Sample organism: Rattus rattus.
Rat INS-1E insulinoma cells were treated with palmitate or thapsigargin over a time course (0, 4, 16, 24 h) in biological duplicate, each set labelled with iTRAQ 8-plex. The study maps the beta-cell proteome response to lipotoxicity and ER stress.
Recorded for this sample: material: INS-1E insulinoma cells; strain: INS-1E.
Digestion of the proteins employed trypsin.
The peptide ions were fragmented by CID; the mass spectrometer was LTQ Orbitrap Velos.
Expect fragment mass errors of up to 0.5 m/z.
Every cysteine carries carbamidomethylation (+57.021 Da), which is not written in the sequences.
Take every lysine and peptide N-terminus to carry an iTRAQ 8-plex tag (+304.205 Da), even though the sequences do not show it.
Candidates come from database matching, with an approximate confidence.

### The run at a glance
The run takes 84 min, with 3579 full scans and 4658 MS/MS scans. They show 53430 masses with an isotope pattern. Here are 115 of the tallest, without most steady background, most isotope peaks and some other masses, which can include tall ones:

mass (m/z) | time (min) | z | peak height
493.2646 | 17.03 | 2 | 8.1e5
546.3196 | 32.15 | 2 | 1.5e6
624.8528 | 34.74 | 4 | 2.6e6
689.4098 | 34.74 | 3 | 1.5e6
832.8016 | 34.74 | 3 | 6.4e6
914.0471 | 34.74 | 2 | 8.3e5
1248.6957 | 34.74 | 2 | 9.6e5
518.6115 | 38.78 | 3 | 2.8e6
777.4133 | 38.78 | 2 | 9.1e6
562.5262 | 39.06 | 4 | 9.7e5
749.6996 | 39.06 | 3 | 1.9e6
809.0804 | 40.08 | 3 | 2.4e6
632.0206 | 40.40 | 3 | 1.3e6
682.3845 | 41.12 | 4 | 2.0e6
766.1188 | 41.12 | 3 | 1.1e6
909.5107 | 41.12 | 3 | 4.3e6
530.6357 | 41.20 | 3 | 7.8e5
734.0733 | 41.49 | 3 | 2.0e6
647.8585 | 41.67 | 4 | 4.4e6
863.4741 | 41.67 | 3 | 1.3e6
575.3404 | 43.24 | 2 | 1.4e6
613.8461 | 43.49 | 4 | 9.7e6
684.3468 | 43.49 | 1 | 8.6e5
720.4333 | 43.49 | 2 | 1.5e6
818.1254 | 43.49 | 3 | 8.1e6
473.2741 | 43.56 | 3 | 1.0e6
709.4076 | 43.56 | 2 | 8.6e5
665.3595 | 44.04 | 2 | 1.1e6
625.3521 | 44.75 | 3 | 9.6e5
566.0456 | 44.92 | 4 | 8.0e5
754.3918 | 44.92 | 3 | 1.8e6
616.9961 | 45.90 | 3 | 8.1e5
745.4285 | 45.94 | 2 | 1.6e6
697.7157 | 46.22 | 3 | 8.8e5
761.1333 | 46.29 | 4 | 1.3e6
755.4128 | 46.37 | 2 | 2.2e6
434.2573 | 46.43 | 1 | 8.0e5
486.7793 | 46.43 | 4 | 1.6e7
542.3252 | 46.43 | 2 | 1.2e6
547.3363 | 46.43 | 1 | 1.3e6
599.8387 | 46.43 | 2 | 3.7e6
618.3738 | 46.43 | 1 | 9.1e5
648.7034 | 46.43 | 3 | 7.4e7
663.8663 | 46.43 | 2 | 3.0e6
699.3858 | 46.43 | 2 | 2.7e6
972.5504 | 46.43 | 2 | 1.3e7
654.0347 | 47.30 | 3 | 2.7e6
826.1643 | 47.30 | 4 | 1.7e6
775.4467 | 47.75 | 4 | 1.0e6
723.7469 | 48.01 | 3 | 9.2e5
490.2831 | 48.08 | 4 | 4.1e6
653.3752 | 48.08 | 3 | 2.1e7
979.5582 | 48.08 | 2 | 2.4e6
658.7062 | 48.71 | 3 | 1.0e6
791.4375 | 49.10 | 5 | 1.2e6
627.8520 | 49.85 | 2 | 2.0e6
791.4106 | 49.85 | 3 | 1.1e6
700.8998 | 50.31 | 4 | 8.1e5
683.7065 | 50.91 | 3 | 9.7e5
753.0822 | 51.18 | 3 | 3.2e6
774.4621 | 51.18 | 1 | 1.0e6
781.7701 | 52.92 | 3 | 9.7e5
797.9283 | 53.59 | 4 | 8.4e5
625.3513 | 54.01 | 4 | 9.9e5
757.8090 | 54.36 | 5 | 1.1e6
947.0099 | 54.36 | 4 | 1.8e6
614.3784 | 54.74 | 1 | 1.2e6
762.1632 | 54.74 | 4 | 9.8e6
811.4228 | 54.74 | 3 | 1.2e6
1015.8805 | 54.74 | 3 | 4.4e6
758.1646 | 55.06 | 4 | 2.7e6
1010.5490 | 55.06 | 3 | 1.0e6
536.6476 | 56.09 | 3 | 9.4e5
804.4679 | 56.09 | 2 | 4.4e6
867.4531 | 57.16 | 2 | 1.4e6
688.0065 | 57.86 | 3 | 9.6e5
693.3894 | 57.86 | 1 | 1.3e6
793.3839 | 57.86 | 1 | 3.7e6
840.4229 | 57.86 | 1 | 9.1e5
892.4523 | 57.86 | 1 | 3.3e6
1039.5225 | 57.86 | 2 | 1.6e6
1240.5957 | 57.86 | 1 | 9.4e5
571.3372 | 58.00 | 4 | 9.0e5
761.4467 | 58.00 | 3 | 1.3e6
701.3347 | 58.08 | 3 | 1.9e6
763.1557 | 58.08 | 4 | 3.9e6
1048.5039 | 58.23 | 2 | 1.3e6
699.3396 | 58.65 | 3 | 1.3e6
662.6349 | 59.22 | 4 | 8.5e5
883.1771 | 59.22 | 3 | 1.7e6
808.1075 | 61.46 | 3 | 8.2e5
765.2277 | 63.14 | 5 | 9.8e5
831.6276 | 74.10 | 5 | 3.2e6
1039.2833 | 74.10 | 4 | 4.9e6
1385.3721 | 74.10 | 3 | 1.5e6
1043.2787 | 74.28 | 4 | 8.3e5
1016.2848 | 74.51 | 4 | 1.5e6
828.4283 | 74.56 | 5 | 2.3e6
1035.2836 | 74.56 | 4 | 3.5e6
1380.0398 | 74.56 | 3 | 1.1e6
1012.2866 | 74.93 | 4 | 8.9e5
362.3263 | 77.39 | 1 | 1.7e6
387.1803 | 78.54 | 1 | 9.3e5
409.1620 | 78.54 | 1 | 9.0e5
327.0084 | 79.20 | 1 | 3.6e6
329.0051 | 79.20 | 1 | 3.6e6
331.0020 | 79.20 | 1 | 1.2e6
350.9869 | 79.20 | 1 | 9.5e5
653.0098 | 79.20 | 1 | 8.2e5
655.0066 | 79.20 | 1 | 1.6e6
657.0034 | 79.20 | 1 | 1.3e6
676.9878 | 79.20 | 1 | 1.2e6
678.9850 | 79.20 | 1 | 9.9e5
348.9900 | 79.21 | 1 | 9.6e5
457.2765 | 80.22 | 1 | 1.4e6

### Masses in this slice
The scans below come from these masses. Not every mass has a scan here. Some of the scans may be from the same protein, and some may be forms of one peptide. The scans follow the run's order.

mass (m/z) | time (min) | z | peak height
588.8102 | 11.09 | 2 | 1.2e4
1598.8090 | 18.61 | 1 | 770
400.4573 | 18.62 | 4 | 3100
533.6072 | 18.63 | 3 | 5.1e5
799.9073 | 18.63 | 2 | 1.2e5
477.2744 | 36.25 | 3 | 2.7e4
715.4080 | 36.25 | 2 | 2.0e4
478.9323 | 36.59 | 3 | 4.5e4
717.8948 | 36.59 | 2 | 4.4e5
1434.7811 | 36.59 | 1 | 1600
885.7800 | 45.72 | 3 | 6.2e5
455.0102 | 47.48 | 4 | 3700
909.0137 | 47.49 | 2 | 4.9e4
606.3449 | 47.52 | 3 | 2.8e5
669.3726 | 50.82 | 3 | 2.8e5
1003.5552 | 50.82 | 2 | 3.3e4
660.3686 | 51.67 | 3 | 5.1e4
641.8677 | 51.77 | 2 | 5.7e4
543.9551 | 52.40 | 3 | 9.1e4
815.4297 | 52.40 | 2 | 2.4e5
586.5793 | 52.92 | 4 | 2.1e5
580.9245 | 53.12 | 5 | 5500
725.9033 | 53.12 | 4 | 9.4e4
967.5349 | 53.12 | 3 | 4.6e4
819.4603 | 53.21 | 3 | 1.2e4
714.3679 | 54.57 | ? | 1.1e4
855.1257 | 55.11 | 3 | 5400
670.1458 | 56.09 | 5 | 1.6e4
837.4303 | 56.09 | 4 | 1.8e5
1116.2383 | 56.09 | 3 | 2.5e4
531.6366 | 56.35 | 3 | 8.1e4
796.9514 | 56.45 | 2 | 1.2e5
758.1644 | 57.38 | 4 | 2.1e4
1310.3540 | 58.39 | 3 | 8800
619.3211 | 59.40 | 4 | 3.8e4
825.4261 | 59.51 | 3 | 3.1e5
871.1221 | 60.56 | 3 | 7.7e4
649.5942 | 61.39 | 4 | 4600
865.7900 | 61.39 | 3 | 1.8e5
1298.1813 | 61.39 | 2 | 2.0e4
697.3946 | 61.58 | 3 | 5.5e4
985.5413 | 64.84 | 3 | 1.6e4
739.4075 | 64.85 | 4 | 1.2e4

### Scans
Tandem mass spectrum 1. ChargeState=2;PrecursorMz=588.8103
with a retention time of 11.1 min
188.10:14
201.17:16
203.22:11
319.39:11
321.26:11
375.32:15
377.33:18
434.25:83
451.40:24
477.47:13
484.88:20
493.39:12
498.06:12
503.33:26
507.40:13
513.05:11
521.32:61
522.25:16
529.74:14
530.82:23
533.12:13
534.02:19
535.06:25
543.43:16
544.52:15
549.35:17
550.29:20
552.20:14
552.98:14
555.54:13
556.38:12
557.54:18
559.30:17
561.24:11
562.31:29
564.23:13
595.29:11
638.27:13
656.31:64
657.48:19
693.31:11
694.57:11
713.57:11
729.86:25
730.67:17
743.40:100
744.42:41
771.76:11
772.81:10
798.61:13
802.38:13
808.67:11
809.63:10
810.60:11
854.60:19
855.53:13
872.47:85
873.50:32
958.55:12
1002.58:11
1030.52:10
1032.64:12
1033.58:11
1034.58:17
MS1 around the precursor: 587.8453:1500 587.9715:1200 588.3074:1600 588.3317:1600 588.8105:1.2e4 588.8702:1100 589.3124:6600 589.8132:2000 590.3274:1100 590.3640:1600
Hits: {"ESPPSAER": 0.90}
Source protein: Tensin 3 (Tns3, A0A8I6A502, Rattus norvegicus)
Ions assigned: 375.32 = y3, 434.25 = b1, 493.39 = a2, 503.33 = b2-H2O, 521.32 = b2, 522.25 = b2 isotope, 559.30 = y5, 656.31 = y6, 657.48 = y6 isotope, 743.40 = y7, 744.42 = y7 isotope, 802.38 = b5, 1002.58 = b7

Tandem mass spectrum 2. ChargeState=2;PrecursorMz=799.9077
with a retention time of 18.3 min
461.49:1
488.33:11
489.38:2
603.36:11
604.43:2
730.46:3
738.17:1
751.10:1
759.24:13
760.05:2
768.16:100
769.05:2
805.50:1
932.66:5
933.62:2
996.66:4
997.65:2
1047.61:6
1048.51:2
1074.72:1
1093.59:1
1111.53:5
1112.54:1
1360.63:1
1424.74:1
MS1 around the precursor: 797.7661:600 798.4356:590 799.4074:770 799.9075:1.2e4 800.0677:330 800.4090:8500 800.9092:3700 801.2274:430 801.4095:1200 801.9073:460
Hits: {"RM[+15.9949]GESDDSILR": 0.99}
Source protein: Small ribosomal subunit protein eS21 (Rps21, P05765, Rattus norvegicus)
Ions assigned: 488.33 = y4, 489.38 = y4 isotope, 603.36 = y5, 604.43 = y5 isotope, 996.66 = b6, 997.65 = b6 isotope, 1111.53 = b7, 1112.54 = b7 isotope, 1424.74 = b10

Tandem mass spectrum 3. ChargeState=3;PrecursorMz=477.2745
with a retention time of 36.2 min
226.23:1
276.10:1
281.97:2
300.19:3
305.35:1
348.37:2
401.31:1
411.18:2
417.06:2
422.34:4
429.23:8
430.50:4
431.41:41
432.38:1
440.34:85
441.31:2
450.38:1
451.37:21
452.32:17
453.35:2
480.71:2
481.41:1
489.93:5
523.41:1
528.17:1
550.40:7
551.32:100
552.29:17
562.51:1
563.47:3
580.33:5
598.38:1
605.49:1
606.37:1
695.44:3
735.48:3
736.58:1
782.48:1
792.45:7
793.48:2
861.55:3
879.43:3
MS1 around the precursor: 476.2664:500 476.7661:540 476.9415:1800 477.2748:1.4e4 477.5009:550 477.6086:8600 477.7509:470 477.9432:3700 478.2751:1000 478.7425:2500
Hits: {"FVPSDEK": 0.99}
Source protein: Parafibromin (Cdc73, Q4V8C8, Rattus norvegicus)
Ions assigned: 431.41 = y5-H2O²⁺, 440.34 = y5²⁺, 451.37 = y1, 489.93 = y6²⁺, 551.32 = b2, 552.29 = b2 isotope, 580.33 = y2, 695.44 = y3, 735.48 = b4, 736.58 = b4 isotope, 782.48 = y4, 861.55 = y5-H2O, 879.43 = y5

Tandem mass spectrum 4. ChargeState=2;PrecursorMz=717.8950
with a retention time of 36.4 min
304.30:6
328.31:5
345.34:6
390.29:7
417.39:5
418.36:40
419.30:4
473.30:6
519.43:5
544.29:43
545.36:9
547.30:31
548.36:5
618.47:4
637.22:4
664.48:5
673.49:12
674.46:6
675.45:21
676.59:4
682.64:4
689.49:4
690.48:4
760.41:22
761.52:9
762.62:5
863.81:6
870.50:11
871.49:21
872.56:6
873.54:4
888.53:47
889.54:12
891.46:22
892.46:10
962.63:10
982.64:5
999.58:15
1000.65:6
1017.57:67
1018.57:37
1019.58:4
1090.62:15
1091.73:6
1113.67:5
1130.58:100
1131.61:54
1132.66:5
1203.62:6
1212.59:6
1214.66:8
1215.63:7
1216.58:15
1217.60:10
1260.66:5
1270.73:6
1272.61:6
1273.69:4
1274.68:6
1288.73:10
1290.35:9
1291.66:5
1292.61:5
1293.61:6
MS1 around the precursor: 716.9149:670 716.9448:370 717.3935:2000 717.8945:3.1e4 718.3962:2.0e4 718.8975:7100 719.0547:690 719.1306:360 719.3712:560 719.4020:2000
Hits: {"LEQSEAQLGR": 0.99}
Source protein: COP9 signalosome complex subunit 5 (Cops5, F7EUU4, Rattus norvegicus)
Ions assigned: 345.34 = y3, 390.29 = a1, 418.36 = b1, 419.30 = b1 isotope, 473.30 = y4, 519.43 = a2, 544.29 = y5, 545.36 = y5 isotope, 547.30 = b2, 548.36 = b2 isotope, 673.49 = y6, 674.46 = y6 isotope, 675.45 = b3, 676.59 = b3 isotope, 760.41 = y7, 761.52 = y7 isotope, 870.50 = y8-H2O, 871.49 = y8-NH3, 872.56 = y8-NH3 isotope, 888.53 = y8, 889.54 = y8 isotope, 891.46 = b5, 892.46 = b5 isotope, 962.63 = b6, 999.58 = y9-H2O, 1000.65 = y9-H2O isotope, 1017.57 = y9, 1018.57 = y9 isotope, 1090.62 = b7, 1091.73 = b7 isotope, 1203.62 = b8, 1260.66 = b9

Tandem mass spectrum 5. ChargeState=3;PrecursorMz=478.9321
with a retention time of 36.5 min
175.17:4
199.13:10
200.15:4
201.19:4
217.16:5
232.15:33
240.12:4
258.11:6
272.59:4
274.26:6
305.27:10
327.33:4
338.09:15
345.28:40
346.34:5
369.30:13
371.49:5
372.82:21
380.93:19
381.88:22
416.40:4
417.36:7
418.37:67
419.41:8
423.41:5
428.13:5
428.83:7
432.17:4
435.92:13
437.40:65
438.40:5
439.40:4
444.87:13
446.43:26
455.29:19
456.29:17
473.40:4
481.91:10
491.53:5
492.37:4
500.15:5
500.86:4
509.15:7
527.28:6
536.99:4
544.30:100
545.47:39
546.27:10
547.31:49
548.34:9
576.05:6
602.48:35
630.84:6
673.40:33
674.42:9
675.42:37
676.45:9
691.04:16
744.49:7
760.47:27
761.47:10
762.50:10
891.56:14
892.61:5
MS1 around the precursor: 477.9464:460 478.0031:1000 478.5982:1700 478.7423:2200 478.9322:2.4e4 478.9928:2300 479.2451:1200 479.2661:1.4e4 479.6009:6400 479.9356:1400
The same neutral mass as scan 4, at another charge and at about the same time. Shared peaks include scan 4's b1, b2, b3, b5, y3, y5, y6 and y7.
Hits: {"LEQSEAQLGR": 0.99}
Source protein: COP9 signalosome complex subunit 5 (Cops5, F7EUU4, Rattus norvegicus)
Ions assigned: 175.17 = y1, 232.15 = y2, 327.33 = y3-H2O, 345.28 = y3, 380.93 = y7²⁺, 381.88 = b4²⁺, 418.37 = b1, 419.41 = b1 isotope, 435.92 = y8-H2O²⁺, 437.40 = b5-H2O²⁺, 444.87 = y8²⁺, 446.43 = b5²⁺, 455.29 = y4-H2O, 481.91 = b6²⁺, 527.28 = y5-NH3, 544.30 = y5, 545.47 = y5 isotope, 547.31 = b2, 548.34 = b2 isotope, 602.48 = b8²⁺, 630.84 = b9²⁺, 673.40 = y6, 674.42 = y6 isotope, 675.42 = b3, 676.45 = b3 isotope, 744.49 = b4-H2O, 760.47 = y7, 761.47 = y7 isotope, 891.56 = b5, 892.61 = b5 isotope

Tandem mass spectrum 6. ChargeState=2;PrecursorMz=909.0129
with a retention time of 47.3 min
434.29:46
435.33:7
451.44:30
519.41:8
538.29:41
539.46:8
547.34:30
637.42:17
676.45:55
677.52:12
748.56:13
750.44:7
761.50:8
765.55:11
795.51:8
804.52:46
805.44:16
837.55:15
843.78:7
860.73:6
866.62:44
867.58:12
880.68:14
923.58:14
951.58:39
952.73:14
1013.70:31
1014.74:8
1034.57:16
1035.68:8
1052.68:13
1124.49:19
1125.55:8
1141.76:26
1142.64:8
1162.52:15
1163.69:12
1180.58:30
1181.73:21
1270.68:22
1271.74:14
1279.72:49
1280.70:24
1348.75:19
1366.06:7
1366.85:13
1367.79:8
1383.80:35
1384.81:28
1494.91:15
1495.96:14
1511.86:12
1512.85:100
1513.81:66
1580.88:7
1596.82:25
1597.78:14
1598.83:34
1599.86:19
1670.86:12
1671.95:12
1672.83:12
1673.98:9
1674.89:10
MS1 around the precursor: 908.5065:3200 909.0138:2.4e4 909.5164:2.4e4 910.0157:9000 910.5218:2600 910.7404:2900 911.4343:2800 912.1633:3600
Hits: {"ELEQFTQVSK": 0.99}
Source protein: NADH dehydrogenase [ubiquinone] 1 beta subcomplex subunit 10 (Ndufb10, A6HCX0, Rattus norvegicus)
Ions assigned: 434.29 = b1, 435.33 = b1 isotope, 451.44 = y1, 519.41 = a2, 538.29 = y2, 539.46 = y2 isotope, 547.34 = b2, 637.42 = y3, 676.45 = b3, 677.52 = b3 isotope, 748.56 = y4-NH3, 765.55 = y4, 804.52 = b4, 805.44 = b4 isotope, 866.62 = y5, 867.58 = y5 isotope, 923.58 = a5, 951.58 = b5, 952.73 = b5 isotope, 1013.70 = y6, 1014.74 = y6 isotope, 1034.57 = b6-H2O, 1035.68 = b6-H2O isotope, 1052.68 = b6, 1141.76 = y7, 1142.64 = y7 isotope, 1180.58 = b7, 1181.73 = b7 isotope, 1270.68 = y8, 1271.74 = y8 isotope, 1279.72 = b8, 1280.70 = b8 isotope, 1348.75 = b9-H2O, 1366.85 = b9, 1367.79 = b9 isotope, 1383.80 = y9, 1384.81 = y9 isotope

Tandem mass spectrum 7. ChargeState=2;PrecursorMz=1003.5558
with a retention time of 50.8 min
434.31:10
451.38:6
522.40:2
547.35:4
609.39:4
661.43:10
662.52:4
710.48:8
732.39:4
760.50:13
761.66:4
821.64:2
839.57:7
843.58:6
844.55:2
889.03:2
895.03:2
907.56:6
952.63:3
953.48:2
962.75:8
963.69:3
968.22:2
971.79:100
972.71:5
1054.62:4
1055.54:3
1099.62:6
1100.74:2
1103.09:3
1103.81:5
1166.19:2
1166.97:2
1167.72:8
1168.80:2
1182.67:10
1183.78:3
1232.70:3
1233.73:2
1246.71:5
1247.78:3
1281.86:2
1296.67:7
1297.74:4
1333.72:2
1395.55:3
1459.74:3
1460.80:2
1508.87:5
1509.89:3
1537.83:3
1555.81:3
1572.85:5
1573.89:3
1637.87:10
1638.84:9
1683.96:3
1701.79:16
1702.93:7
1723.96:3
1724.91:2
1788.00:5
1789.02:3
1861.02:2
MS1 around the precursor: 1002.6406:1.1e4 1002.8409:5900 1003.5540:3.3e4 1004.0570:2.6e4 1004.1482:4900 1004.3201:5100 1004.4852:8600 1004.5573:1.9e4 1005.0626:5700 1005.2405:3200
Hits: {"ELNVM[+15.9949]FIETSAK": 0.99}
Source protein: Ras-related protein Rab-6A (Rab6a, Q9WVB1, Rattus norvegicus)
Ions assigned: 434.31 = b1, 451.38 = y1, 522.40 = y2, 547.35 = b2, 609.39 = y3, 661.43 = b3, 662.52 = b3 isotope, 710.48 = y4, 760.50 = b4, 761.66 = b4 isotope, 839.57 = y5, 907.56 = b5, 952.63 = y6, 953.48 = y6 isotope, 1054.62 = b6, 1055.54 = b6 isotope, 1099.62 = y7, 1100.74 = y7 isotope, 1167.72 = b7, 1168.80 = b7 isotope, 1246.71 = y8, 1247.78 = y8 isotope, 1296.67 = b8, 1297.74 = b8 isotope, 1459.74 = y10, 1460.80 = y10 isotope, 1537.83 = b11-H2O, 1555.81 = b11, 1572.85 = y11, 1573.89 = y11 isotope

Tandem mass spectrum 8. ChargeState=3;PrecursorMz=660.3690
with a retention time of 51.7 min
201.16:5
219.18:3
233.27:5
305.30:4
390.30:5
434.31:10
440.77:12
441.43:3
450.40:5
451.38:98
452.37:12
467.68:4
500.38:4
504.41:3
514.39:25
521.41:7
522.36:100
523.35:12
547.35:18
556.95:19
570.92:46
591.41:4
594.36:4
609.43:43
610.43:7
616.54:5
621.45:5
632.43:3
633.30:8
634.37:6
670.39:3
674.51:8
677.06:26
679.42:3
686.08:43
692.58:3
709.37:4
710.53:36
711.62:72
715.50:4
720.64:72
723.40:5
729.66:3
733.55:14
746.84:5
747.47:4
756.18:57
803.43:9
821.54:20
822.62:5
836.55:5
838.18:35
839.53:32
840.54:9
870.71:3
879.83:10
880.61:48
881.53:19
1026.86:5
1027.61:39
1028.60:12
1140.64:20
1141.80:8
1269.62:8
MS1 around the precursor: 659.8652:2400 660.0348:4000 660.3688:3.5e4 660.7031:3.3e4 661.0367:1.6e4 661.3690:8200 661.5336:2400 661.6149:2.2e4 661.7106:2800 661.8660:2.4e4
Hits: {"ELSVM[+15.9949]FIETSAK": 0.99}
Source protein: a variant or close relative of Ras-related protein Rab-6A (Rab6a, Q9WVB1, Rattus norvegicus)
Ions assigned: 305.30 = y3²⁺, 434.31 = b1, 440.77 = b5²⁺, 451.38 = y1, 452.37 = y1 isotope, 504.41 = y2-H2O, 514.39 = b6²⁺, 522.36 = y2, 523.35 = y2 isotope, 547.35 = b2, 570.92 = b7²⁺, 591.41 = y3-H2O, 609.43 = y3, 610.43 = y3 isotope, 677.06 = b9-H2O²⁺, 686.08 = b9²⁺, 710.53 = y4, 715.50 = b4-H2O, 720.64 = b10-H2O²⁺, 729.66 = b10²⁺, 733.55 = b4, 756.18 = b11-H2O²⁺, 821.54 = y5-H2O, 822.62 = y5-H2O isotope, 839.53 = y5, 840.54 = y5 isotope, 880.61 = b5, 881.53 = b5 isotope, 1027.61 = b6, 1028.60 = b6 isotope, 1140.64 = b7, 1141.80 = b7 isotope, 1269.62 = b8

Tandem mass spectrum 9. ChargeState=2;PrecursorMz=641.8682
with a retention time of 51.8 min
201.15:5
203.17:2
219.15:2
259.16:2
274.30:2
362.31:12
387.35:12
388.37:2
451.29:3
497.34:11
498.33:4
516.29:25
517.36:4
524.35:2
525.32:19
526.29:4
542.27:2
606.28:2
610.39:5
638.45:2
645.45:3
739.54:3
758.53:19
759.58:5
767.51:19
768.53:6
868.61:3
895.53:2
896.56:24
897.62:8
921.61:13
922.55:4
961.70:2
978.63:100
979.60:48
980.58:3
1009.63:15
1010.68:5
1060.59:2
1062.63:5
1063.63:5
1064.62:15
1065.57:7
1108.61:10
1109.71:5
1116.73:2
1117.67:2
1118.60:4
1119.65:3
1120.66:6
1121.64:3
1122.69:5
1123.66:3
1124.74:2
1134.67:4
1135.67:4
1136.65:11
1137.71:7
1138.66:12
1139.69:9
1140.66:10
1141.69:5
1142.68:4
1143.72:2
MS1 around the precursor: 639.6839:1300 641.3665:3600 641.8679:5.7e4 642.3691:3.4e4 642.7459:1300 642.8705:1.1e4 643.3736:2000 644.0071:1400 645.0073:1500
Hits: {"GYLEELVR": 0.99}
Source protein: RUN domain-containing protein 3A (Rundc3a, A6HJI8, Rattus norvegicus)
Ions assigned: 274.30 = y2, 362.31 = b1, 387.35 = y3, 388.37 = y3 isotope, 497.34 = a2, 516.29 = y4, 517.36 = y4 isotope, 525.32 = b2, 526.29 = b2 isotope, 610.39 = a3, 638.45 = b3, 645.45 = y5, 739.54 = a4, 758.53 = y6, 759.58 = y6 isotope, 767.51 = b4, 768.53 = b4 isotope, 868.61 = a5, 896.56 = b5, 897.62 = b5 isotope, 921.61 = y7, 922.55 = y7 isotope, 1009.63 = b6, 1010.68 = b6 isotope, 1108.61 = b7, 1109.71 = b7 isotope

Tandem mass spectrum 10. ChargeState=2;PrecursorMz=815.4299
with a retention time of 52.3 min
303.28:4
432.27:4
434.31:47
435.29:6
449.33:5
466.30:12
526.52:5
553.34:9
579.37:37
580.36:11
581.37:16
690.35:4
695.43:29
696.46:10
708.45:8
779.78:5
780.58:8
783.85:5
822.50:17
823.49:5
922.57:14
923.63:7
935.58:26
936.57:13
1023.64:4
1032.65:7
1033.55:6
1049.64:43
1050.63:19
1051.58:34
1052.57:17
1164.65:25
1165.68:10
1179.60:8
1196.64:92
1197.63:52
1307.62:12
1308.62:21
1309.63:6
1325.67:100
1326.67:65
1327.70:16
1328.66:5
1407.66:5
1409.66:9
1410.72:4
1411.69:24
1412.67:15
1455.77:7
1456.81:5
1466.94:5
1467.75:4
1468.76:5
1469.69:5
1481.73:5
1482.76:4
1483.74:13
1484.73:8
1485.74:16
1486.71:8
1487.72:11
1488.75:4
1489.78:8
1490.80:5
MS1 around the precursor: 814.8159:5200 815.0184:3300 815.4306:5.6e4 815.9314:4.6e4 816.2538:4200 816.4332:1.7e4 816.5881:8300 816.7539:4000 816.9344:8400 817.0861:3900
Hits: {"EFNLNELYQR": 0.99}
Source protein: Thioredoxin-related transmembrane protein 2 (Tmx2, Q5XIK2, Rattus norvegicus)
Ions assigned: 303.28 = y2, 434.31 = b1, 435.29 = b1 isotope, 449.33 = y3-NH3, 466.30 = y3, 553.34 = a2, 579.37 = y4, 580.36 = y4 isotope, 581.37 = b2, 690.35 = y5-H2O, 695.43 = b3, 696.46 = b3 isotope, 708.45 = y5, 780.58 = a4, 822.50 = y6, 823.49 = y6 isotope, 922.57 = b5, 923.63 = b5 isotope, 935.58 = y7, 936.57 = y7 isotope, 1023.64 = a6, 1032.65 = y8-NH3, 1049.64 = y8, 1050.63 = y8 isotope, 1051.58 = b6, 1052.57 = b6 isotope, 1164.65 = b7, 1165.68 = b7 isotope, 1179.60 = y9-NH3, 1196.64 = y9, 1197.63 = y9 isotope, 1455.77 = b9, 1456.81 = b9 isotope

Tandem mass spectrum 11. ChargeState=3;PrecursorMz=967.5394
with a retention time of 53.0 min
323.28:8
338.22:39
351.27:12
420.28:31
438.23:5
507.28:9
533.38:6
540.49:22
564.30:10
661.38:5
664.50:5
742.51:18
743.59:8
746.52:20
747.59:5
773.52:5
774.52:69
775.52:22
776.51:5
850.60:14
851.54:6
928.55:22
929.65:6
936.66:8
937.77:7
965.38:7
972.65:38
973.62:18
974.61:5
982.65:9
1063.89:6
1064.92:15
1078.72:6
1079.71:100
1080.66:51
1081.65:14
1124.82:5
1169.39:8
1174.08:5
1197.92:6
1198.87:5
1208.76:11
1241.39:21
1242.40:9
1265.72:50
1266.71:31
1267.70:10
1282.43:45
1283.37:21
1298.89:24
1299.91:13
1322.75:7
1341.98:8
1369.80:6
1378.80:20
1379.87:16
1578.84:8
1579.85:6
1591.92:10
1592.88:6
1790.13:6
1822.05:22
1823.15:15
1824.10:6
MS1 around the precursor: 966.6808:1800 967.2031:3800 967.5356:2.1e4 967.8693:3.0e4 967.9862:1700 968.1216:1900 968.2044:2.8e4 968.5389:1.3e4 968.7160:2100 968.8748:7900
Hits: {"DSGPLPTPPGVSLLGEPPKDYR": 0.99}
Source protein: Ribonucleoprotein PTB-binding 1 (Raver1, Q5XI28, Rattus norvegicus)
Ions assigned: 338.22 = y2, 420.28 = b1, 507.28 = b2, 540.49 = y6²⁺, 564.30 = b3, 661.38 = b4, 746.52 = a5 or y10²⁺, 774.52 = b5, 775.52 = b5 isotope, 965.38 = y15²⁺, 972.65 = b7, 973.62 = b7 isotope, 982.65 = y5, 1079.71 = y6, 1080.66 = y6 isotope, 1169.39 = y19²⁺, 1197.92 = y20²⁺, 1208.76 = y7, 1241.39 = y21²⁺, 1265.72 = y8, 1266.71 = y8 isotope, 1282.43 = b20²⁺, 1322.75 = b11, 1378.80 = y9, 1379.87 = y9 isotope, 1578.84 = y11, 1579.85 = y11 isotope, 1822.05 = b16, 1823.15 = b16 isotope

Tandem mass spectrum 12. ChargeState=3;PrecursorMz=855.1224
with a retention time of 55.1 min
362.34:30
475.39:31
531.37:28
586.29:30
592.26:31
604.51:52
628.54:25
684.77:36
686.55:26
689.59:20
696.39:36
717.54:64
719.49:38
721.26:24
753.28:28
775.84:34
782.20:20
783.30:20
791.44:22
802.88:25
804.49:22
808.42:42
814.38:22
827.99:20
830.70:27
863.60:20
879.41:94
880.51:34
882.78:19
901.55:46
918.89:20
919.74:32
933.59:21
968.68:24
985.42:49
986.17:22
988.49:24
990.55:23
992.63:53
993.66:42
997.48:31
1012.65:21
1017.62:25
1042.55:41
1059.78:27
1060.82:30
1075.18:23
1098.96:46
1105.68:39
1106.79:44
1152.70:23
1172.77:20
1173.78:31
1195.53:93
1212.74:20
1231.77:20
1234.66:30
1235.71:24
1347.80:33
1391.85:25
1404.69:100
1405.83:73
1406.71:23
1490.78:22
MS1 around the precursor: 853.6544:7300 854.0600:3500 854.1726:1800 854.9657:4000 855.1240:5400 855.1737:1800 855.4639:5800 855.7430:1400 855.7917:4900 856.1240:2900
Hits: {"EGIQAEFVGGVLVCNNQVAVR": 0.90}
Source protein: Cleavage and polyadenylation specificity factor subunit 2 (Cpsf2, A0A0G2KA08, Rattus norvegicus)
Ions assigned: 604.51 = b3, 686.55 = y6, 696.39 = b11²⁺, 753.28 = b12²⁺, 802.88 = b13²⁺, 882.78 = b14²⁺, 1059.78 = y9, 1060.82 = b17²⁺, 1172.77 = y10, 1195.53 = b20²⁺, 1391.85 = b11

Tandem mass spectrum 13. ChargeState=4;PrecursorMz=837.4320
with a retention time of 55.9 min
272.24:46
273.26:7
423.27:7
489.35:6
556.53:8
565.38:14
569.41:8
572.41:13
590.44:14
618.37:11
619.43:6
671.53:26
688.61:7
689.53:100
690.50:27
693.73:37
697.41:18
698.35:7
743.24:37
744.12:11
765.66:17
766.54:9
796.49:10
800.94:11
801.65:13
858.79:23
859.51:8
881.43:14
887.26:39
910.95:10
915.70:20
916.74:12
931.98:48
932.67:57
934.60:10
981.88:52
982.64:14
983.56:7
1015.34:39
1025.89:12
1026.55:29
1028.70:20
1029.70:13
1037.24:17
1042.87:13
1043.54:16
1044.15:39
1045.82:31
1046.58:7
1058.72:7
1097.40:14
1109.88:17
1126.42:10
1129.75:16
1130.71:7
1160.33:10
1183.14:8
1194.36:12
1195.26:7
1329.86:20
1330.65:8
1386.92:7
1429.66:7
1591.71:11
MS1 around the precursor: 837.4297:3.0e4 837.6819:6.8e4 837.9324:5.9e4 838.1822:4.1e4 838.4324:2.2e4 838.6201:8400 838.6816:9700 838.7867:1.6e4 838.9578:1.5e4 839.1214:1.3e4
Hits: {"ALTVPELTQQVFDAKNM[+15.9949]M[+15.9949]AACDPR": 0.99}
Source protein: Tubulin beta-5 chain (Tubb5, P69897, Rattus norvegicus)
Ions assigned: 272.24 = y2, 489.35 = b2, 565.38 = b8²⁺, 572.41 = b3-H2O, 590.44 = b3, 618.37 = y5, 671.53 = b4-H2O, 689.53 = b4, 690.50 = b4 isotope, 693.73 = b10²⁺, 697.41 = y15³⁺, 743.24 = b11²⁺, 765.66 = y10²⁺, 800.94 = y11²⁺, 858.79 = y12²⁺, 887.26 = y20³⁺, 915.70 = b6, 916.74 = b6 isotope, 931.98 = y13²⁺, 981.88 = y14²⁺, 1028.70 = b7, 1029.70 = b7 isotope, 1045.82 = y15²⁺, 1097.40 = y9, 1109.88 = y16²⁺, 1129.75 = b8, 1130.71 = b8 isotope, 1160.33 = y17²⁺, 1329.86 = y20²⁺ or b18²⁺, 1429.66 = y22²⁺

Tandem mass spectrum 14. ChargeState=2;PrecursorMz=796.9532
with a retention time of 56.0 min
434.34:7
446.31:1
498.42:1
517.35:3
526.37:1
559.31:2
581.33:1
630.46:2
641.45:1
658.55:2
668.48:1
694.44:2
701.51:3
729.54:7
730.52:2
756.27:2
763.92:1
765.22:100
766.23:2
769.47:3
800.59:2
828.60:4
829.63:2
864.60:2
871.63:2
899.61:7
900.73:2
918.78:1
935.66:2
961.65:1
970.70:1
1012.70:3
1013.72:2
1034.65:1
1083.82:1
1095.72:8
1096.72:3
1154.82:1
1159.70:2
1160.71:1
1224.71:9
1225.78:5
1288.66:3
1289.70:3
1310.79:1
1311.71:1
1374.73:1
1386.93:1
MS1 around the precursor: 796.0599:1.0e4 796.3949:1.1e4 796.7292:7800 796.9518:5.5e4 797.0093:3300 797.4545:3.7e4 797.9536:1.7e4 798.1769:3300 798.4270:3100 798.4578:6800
Hits: {"EM[+15.9949]LAVAVLAAER": 0.99}
Source protein: Golgi-resident adenosine 3',5'-bisphosphate 3'-phosphatase (Bpnt2, D4AD37, Rattus norvegicus)
Ions assigned: 434.34 = b1, 446.31 = y4, 729.54 = y7, 730.52 = y7 isotope, 828.60 = y8, 829.63 = y8 isotope, 899.61 = y9, 900.73 = y9 isotope, 1012.70 = y10, 1013.72 = y10 isotope, 1159.70 = y11, 1160.71 = y11 isotope

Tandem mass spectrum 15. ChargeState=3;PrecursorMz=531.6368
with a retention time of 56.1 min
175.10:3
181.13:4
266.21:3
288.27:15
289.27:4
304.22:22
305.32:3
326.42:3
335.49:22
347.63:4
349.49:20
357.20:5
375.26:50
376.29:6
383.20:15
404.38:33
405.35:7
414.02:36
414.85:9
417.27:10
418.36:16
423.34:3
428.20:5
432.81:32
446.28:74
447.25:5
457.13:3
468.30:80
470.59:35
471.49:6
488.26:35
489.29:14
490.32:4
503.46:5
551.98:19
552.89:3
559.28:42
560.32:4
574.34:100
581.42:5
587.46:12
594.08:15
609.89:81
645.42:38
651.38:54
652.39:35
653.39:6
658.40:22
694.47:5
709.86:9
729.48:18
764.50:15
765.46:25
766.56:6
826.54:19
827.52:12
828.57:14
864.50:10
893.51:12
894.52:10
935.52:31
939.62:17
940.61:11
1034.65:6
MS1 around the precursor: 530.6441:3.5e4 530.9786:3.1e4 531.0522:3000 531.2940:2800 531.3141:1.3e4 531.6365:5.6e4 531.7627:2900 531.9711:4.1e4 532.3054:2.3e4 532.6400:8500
The same neutral mass as scan 14, in a different charge state and at about the same time. Recurring here: that scan's y4, y7 and y8.
Hits: {"EM[+15.9949]LAVAVLAAER": 0.99}
Source protein: Golgi-resident adenosine 3',5'-bisphosphate 3'-phosphatase (Bpnt2, D4AD37, Rattus norvegicus)
Ions assigned: 175.10 = y1, 304.22 = y2, 357.20 = y3-H2O, 375.26 = y3, 376.29 = y3 isotope, 383.20 = b4²⁺, 428.20 = y4-H2O, 432.81 = b5²⁺, 446.28 = y4, 447.25 = y4 isotope, 468.30 = b6²⁺, 559.28 = y5, 560.32 = y5 isotope, 574.34 = b8²⁺, 581.42 = b2, 609.89 = b9²⁺, 645.42 = b10²⁺, 658.40 = y6, 694.47 = b3, 709.86 = b11²⁺, 729.48 = y7, 765.46 = b4, 766.56 = b4 isotope, 828.57 = y8, 864.50 = b5, 935.52 = b6, 1034.65 = b7

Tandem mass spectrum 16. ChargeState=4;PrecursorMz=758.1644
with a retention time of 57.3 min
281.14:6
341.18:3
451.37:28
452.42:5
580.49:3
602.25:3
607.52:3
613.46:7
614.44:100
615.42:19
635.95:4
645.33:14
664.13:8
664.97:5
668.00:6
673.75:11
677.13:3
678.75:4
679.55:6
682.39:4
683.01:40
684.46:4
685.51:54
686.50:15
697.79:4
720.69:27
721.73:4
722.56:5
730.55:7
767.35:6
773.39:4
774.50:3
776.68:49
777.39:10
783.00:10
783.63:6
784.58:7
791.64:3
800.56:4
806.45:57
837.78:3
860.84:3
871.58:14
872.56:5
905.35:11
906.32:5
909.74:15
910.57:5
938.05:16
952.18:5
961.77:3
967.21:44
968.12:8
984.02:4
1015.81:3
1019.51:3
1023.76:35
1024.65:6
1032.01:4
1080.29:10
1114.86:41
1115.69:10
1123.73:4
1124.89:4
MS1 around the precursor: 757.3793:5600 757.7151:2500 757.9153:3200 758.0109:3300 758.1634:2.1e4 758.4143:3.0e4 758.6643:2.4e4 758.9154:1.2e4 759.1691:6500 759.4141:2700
Hits: {"AVTEQGAELSNEERNLLSVAYK": 0.99}
Source protein: 14-3-3 protein theta (Ywhaq, P68255, Rattus norvegicus)
Ions assigned: 451.37 = y1, 452.42 = y1 isotope, 614.44 = y2, 615.42 = y2 isotope, 685.51 = y3, 686.50 = y3 isotope, 784.58 = y4, 871.58 = y5, 905.35 = y13-H2O²⁺ or y13-NH3²⁺, 967.21 = b15²⁺, 1023.76 = b16²⁺, 1080.29 = b17²⁺, 1114.86 = b18-H2O²⁺, 1123.73 = b18²⁺

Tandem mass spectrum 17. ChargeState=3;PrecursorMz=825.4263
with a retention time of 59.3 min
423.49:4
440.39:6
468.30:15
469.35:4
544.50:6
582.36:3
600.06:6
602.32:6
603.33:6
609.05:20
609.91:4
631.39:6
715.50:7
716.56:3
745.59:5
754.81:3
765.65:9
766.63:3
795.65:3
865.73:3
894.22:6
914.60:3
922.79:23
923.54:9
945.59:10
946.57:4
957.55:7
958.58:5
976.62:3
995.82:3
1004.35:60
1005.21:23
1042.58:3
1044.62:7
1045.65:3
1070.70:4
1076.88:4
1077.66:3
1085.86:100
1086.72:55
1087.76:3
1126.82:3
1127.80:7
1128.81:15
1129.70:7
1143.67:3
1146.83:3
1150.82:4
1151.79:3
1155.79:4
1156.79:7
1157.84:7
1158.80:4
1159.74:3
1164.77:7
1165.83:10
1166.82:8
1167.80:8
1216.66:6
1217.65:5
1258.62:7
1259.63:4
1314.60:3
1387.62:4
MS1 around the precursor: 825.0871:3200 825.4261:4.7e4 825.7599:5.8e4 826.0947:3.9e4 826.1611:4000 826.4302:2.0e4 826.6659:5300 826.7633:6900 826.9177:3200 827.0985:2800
Hits: {"YYGGAEVVDEIELLCQRR": 0.99}
Source protein: Serine hydroxymethyltransferase (Shmt2, A6HQW0, Rattus norvegicus)
Ions assigned: 440.39 = a1, 468.30 = b1, 469.35 = b1 isotope, 602.32 = y4-NH3, 609.05 = y9²⁺, 631.39 = b2, 745.59 = b4, 765.65 = y12²⁺, 865.73 = y14²⁺, 894.22 = y15²⁺, 922.79 = y16²⁺, 945.59 = b6, 946.57 = b6 isotope, 957.55 = y7-NH3, 958.58 = y7-NH3 isotope, 1004.35 = y17²⁺, 1044.62 = b7, 1045.65 = b7 isotope, 1143.67 = b8, 1150.82 = b17²⁺, 1216.66 = y9, 1217.65 = y9 isotope, 1258.62 = b9, 1259.63 = b9 isotope, 1387.62 = b10

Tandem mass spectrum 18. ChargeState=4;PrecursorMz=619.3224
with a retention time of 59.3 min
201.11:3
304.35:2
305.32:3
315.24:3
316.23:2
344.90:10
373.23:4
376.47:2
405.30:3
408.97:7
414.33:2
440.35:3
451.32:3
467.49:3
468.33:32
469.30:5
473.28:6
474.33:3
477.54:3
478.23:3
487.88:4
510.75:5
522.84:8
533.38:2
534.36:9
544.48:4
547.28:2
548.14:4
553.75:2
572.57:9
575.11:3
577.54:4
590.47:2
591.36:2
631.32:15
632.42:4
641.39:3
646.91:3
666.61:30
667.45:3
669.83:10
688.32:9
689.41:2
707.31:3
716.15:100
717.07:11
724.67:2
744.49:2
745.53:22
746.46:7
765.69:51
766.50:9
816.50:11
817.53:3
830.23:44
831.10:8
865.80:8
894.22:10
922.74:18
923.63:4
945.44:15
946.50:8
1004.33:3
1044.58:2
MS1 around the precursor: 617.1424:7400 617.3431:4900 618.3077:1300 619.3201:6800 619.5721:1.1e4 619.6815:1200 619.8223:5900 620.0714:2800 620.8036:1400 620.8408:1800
The same neutral mass as scan 17, in a different charge state and at about the same time. Shared peaks include that scan's b1, b2, b4, b6, b7, y12²⁺, y15²⁺ and y16²⁺.
Hits: {"YYGGAEVVDEIELLCQRR": 0.99}
Source protein: Serine hydroxymethyltransferase (Shmt2, A6HQW0, Rattus norvegicus)
Ions assigned: 344.90 = b3²⁺, 440.35 = a1, 468.33 = b1, 469.30 = b1 isotope, 522.84 = b7²⁺, 572.57 = b8²⁺, 631.32 = b2, 632.42 = b2 isotope, 666.61 = y10²⁺, 669.83 = y17³⁺, 688.32 = b3, 689.41 = b3 isotope, 716.15 = y11²⁺, 745.53 = b4, 746.46 = b4 isotope, 765.69 = y12²⁺, 816.50 = b5, 817.53 = b5 isotope, 830.23 = y13²⁺, 894.22 = y15²⁺, 922.74 = y16²⁺, 945.44 = b6, 946.50 = b6 isotope, 1044.58 = b7

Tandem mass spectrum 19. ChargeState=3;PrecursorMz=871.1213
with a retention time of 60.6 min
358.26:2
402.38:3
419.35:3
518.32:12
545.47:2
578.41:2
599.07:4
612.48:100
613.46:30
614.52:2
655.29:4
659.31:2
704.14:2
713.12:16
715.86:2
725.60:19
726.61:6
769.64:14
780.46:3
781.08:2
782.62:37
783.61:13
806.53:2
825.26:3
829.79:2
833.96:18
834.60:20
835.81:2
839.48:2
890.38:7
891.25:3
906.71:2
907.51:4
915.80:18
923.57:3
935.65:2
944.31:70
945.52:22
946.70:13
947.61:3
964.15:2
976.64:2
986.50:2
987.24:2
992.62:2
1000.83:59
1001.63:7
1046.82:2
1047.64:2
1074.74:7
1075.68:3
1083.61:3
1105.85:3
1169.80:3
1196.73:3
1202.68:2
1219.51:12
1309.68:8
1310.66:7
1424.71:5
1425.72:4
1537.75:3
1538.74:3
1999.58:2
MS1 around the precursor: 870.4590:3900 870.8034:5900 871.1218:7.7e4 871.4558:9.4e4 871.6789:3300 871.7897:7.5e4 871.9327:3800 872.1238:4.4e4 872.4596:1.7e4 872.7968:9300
Hits: unknown

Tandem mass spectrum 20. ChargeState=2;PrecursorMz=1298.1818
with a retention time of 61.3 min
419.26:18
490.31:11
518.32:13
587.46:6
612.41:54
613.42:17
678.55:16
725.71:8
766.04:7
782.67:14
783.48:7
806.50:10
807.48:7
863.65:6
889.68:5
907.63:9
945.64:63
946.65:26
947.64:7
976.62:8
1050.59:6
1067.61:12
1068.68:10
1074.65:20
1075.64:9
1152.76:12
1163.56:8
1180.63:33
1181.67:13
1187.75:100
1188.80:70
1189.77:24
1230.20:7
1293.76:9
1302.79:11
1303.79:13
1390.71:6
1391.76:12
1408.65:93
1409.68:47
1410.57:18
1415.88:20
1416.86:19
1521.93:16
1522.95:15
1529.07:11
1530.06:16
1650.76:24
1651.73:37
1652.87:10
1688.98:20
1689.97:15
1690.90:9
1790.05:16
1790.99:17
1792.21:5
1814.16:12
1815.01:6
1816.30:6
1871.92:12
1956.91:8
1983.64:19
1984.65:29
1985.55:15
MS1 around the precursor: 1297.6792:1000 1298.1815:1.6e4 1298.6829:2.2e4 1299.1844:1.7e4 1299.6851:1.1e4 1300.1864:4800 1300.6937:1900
Hits: {"NVCQTCLLDLEYGLPIQVR": 0.99}
Source protein: Pre-mRNA-splicing factor RBM22 (Rbm22, Q4V7D7, Rattus norvegicus)
Ions assigned: 419.26 = b1, 490.31 = a2, 518.32 = b2, 612.41 = y5, 613.42 = y5 isotope, 678.55 = b3, 725.71 = y6, 782.67 = y7, 783.48 = y7 isotope, 806.50 = b4, 889.68 = b5-H2O, 907.63 = b5, 945.64 = y8, 946.65 = y8 isotope, 1050.59 = b6-NH3, 1067.61 = b6, 1068.68 = b6 isotope, 1074.65 = y9, 1075.64 = y9 isotope, 1163.56 = b7-NH3, 1180.63 = b7, 1181.67 = b7 isotope, 1187.75 = y10, 1188.80 = y10 isotope, 1293.76 = b8, 1302.79 = y11, 1390.71 = b9-H2O, 1391.76 = b9-NH3, 1408.65 = b9, 1409.68 = b9 isotope, 1415.88 = y12, 1416.86 = y12 isotope, 1521.93 = b10, 1522.95 = b10 isotope, 1529.07 = y13, 1650.76 = b11, 1688.98 = y14, 1689.97 = y14 isotope, 1790.05 = y15, 1790.99 = y15 isotope

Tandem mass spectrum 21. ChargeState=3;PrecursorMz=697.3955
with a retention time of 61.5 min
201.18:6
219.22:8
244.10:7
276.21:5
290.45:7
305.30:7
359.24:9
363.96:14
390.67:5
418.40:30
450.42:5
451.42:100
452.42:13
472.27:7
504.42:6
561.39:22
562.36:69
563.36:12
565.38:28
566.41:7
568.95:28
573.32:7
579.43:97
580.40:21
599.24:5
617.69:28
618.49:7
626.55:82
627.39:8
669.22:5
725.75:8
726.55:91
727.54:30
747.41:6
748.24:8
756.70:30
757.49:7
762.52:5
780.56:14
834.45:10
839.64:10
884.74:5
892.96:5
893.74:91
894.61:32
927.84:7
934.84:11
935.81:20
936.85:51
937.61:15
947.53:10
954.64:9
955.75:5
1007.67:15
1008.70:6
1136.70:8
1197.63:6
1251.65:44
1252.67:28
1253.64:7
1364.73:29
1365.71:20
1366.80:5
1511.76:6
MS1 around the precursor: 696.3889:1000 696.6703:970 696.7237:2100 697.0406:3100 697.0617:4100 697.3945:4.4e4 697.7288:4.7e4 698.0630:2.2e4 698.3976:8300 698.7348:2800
Hits: {"LFNTLNEDLFQK": 0.99}
Source protein: Heat shock 70 kDa protein 13 (Hspa13, O35162, Rattus norvegicus)
Ions assigned: 290.45 = y2²⁺, 363.96 = y3²⁺, 418.40 = b1, 451.42 = y1, 452.42 = y1 isotope, 504.42 = b6²⁺, 561.39 = y2-H2O, 565.38 = b2, 566.41 = b2 isotope, 568.95 = b7²⁺, 579.43 = y2, 580.40 = y2 isotope, 617.69 = b8-H2O²⁺, 626.55 = b8²⁺, 726.55 = y3, 727.54 = y3 isotope, 747.41 = b10-H2O²⁺, 756.70 = b10²⁺, 762.52 = b4-H2O, 780.56 = b4, 839.64 = y4, 893.74 = b5, 894.61 = b5 isotope, 954.64 = y5, 955.75 = y5 isotope, 1007.67 = b6, 1008.70 = b6 isotope, 1136.70 = b7, 1197.63 = y7, 1251.65 = b8, 1252.67 = b8 isotope, 1364.73 = b9, 1365.71 = b9 isotope, 1511.76 = b10

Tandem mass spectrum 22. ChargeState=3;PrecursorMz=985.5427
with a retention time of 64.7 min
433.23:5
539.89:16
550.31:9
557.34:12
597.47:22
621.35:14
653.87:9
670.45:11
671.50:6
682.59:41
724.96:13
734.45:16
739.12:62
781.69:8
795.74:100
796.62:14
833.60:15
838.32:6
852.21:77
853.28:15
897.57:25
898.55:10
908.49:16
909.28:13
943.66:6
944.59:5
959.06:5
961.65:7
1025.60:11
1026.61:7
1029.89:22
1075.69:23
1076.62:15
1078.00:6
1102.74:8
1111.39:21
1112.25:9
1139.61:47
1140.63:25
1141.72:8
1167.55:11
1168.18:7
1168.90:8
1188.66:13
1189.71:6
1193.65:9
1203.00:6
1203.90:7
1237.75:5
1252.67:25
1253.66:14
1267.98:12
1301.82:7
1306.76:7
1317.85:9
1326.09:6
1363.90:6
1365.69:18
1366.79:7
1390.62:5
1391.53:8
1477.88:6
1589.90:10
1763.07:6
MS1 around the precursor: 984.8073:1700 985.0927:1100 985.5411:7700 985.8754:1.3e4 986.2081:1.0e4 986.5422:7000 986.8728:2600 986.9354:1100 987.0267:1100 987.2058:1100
Hits: {"QFLNRDDIGIILINQYIAEM[+15.9949]VR": 0.99}
Source protein: V-type proton ATPase subunit F (Atp6v1f, P50408, Rattus norvegicus)
Ions assigned: 433.23 = b1, 539.89 = b6²⁺, 550.31 = y4, 597.47 = b7²⁺, 621.35 = y5, 653.87 = b8²⁺, 682.59 = b9²⁺, 734.45 = y6, 739.12 = b10²⁺, 795.74 = b11²⁺, 852.21 = b12²⁺, 897.57 = y7, 898.55 = y7 isotope, 908.49 = b13²⁺, 1025.60 = y8, 1026.61 = y8 isotope, 1029.89 = b15²⁺, 1111.39 = b16²⁺, 1139.61 = y9, 1140.63 = y9 isotope, 1167.55 = b17²⁺, 1193.65 = b7, 1252.67 = y10, 1253.66 = y10 isotope, 1267.98 = b19²⁺, 1306.76 = b8, 1363.90 = b9, 1365.69 = y11, 1366.79 = y11 isotope, 1589.90 = b11

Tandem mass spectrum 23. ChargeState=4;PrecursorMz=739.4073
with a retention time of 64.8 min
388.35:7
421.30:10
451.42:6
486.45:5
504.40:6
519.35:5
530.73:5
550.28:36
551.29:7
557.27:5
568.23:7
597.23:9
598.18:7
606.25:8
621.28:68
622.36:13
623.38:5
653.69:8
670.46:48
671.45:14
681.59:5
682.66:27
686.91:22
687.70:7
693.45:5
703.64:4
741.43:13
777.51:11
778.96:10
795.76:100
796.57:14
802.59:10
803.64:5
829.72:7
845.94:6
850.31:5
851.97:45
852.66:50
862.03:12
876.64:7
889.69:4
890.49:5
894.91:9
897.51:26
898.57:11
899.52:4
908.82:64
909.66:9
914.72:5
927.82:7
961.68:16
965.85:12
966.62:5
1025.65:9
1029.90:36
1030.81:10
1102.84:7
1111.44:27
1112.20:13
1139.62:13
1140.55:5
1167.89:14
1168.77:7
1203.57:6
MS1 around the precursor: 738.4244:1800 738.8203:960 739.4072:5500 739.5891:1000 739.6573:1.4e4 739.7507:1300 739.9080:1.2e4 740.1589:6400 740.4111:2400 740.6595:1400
Same neutral mass as scan 22, in a different charge state and at about the same time. Shared peaks include that scan's b15²⁺, b16²⁺, b17²⁺, y4, y5, y7, y8 and y9.
Hits: {"QFLNRDDIGIILINQYIAEM[+15.9949]VR": 0.99}
Source protein: V-type proton ATPase subunit F (Atp6v1f, P50408, Rattus norvegicus)
Ions assigned: 421.30 = y3, 550.28 = y4, 551.29 = y4 isotope, 597.23 = b7²⁺, 621.28 = y5, 622.36 = y5 isotope, 682.66 = b9²⁺, 693.45 = b3, 795.76 = b11²⁺, 851.97 = b12²⁺, 897.51 = y7, 898.57 = y7 isotope, 908.82 = b13²⁺, 965.85 = b14²⁺, 1025.65 = y8, 1029.90 = b15²⁺, 1111.44 = b16²⁺, 1139.62 = y9, 1140.55 = y9 isotope, 1167.89 = b17²⁺

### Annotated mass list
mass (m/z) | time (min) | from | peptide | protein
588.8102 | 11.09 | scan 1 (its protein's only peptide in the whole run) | ESPPSAER | Tns3 (rests on one peptide)
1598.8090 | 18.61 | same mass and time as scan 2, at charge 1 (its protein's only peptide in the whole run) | RM[+15.9949]GESDDSILR | Rps21 (rests on one peptide)
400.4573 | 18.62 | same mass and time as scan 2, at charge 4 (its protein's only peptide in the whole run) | RM[+15.9949]GESDDSILR | Rps21 (rests on one peptide)
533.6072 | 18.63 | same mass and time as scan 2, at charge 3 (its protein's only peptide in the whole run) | RM[+15.9949]GESDDSILR | Rps21 (rests on one peptide)
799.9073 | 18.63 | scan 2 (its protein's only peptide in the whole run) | RM[+15.9949]GESDDSILR | Rps21 (rests on one peptide)
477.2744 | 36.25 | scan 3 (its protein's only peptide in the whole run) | FVPSDEK | Cdc73 (rests on one peptide)
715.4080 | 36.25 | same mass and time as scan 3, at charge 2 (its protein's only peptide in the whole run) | FVPSDEK | Cdc73 (rests on one peptide)
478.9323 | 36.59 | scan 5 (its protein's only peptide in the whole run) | LEQSEAQLGR | Cops5 (rests on one peptide)
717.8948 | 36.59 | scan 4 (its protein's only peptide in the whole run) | LEQSEAQLGR | Cops5 (rests on one peptide)
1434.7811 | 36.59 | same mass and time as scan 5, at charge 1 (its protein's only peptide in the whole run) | LEQSEAQLGR | Cops5 (rests on one peptide)
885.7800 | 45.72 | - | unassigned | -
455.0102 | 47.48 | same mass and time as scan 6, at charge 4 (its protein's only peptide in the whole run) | ELEQFTQVSK | Ndufb10 (rests on one peptide)
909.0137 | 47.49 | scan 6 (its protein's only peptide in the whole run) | ELEQFTQVSK | Ndufb10 (rests on one peptide)
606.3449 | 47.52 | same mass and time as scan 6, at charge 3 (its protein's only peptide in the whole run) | ELEQFTQVSK | Ndufb10 (rests on one peptide)
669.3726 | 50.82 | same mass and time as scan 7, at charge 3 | ELNVM[+15.9949]FIETSAK | Rab6a
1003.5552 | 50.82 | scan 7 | ELNVM[+15.9949]FIETSAK | Rab6a
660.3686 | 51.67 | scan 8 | ELSVM[+15.9949]FIETSAK | a variant or close relative of Rab6a
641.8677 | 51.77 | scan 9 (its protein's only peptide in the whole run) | GYLEELVR | Rundc3a (rests on one peptide)
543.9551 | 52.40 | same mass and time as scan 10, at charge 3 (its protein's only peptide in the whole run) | EFNLNELYQR | Tmx2 (rests on one peptide)
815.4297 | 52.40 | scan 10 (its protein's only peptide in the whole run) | EFNLNELYQR | Tmx2 (rests on one peptide)
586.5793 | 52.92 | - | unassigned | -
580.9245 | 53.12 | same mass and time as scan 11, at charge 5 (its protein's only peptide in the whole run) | DSGPLPTPPGVSLLGEPPKDYR | Raver1 (rests on one peptide)
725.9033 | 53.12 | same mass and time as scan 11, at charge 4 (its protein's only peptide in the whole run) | DSGPLPTPPGVSLLGEPPKDYR | Raver1 (rests on one peptide)
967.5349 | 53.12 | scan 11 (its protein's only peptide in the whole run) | DSGPLPTPPGVSLLGEPPKDYR | Raver1 (rests on one peptide)
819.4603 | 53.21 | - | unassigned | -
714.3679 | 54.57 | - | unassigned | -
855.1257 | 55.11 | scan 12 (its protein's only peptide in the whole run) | EGIQAEFVGGVLVCNNQVAVR | Cpsf2 (rests on one peptide)
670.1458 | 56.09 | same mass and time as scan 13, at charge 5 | ALTVPELTQQVFDAKNM[+15.9949]M[+15.9949]AACDPR | Tubb5
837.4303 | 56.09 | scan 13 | ALTVPELTQQVFDAKNM[+15.9949]M[+15.9949]AACDPR | Tubb5
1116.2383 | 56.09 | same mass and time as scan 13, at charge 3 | ALTVPELTQQVFDAKNM[+15.9949]M[+15.9949]AACDPR | Tubb5
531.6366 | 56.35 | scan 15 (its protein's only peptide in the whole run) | EM[+15.9949]LAVAVLAAER | Bpnt2 (rests on one peptide)
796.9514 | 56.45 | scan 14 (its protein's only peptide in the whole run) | EM[+15.9949]LAVAVLAAER | Bpnt2 (rests on one peptide)
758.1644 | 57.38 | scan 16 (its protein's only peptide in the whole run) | AVTEQGAELSNEERNLLSVAYK | Ywhaq (rests on one peptide)
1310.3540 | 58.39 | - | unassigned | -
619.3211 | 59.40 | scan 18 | YYGGAEVVDEIELLCQRR | Shmt2
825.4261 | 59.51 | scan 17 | YYGGAEVVDEIELLCQRR | Shmt2
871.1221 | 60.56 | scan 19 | unassigned | -
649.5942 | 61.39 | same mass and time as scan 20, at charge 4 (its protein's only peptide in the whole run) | NVCQTCLLDLEYGLPIQVR | Rbm22 (rests on one peptide)
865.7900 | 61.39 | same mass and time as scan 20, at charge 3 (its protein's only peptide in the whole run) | NVCQTCLLDLEYGLPIQVR | Rbm22 (rests on one peptide)
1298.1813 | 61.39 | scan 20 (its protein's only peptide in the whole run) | NVCQTCLLDLEYGLPIQVR | Rbm22 (rests on one peptide)
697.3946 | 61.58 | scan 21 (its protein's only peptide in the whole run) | LFNTLNEDLFQK | Hspa13 (rests on one peptide)
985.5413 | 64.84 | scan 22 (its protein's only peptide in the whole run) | QFLNRDDIGIILINQYIAEM[+15.9949]VR | Atp6v1f (rests on one peptide)
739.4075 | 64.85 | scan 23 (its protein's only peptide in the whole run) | QFLNRDDIGIILINQYIAEM[+15.9949]VR | Atp6v1f (rests on one peptide)

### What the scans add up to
- Scans 7 and 8: 2 peptides of Ras-related protein Rab-6A (Rab6a, Q9WVB1, Rattus norvegicus) or of its close relatives.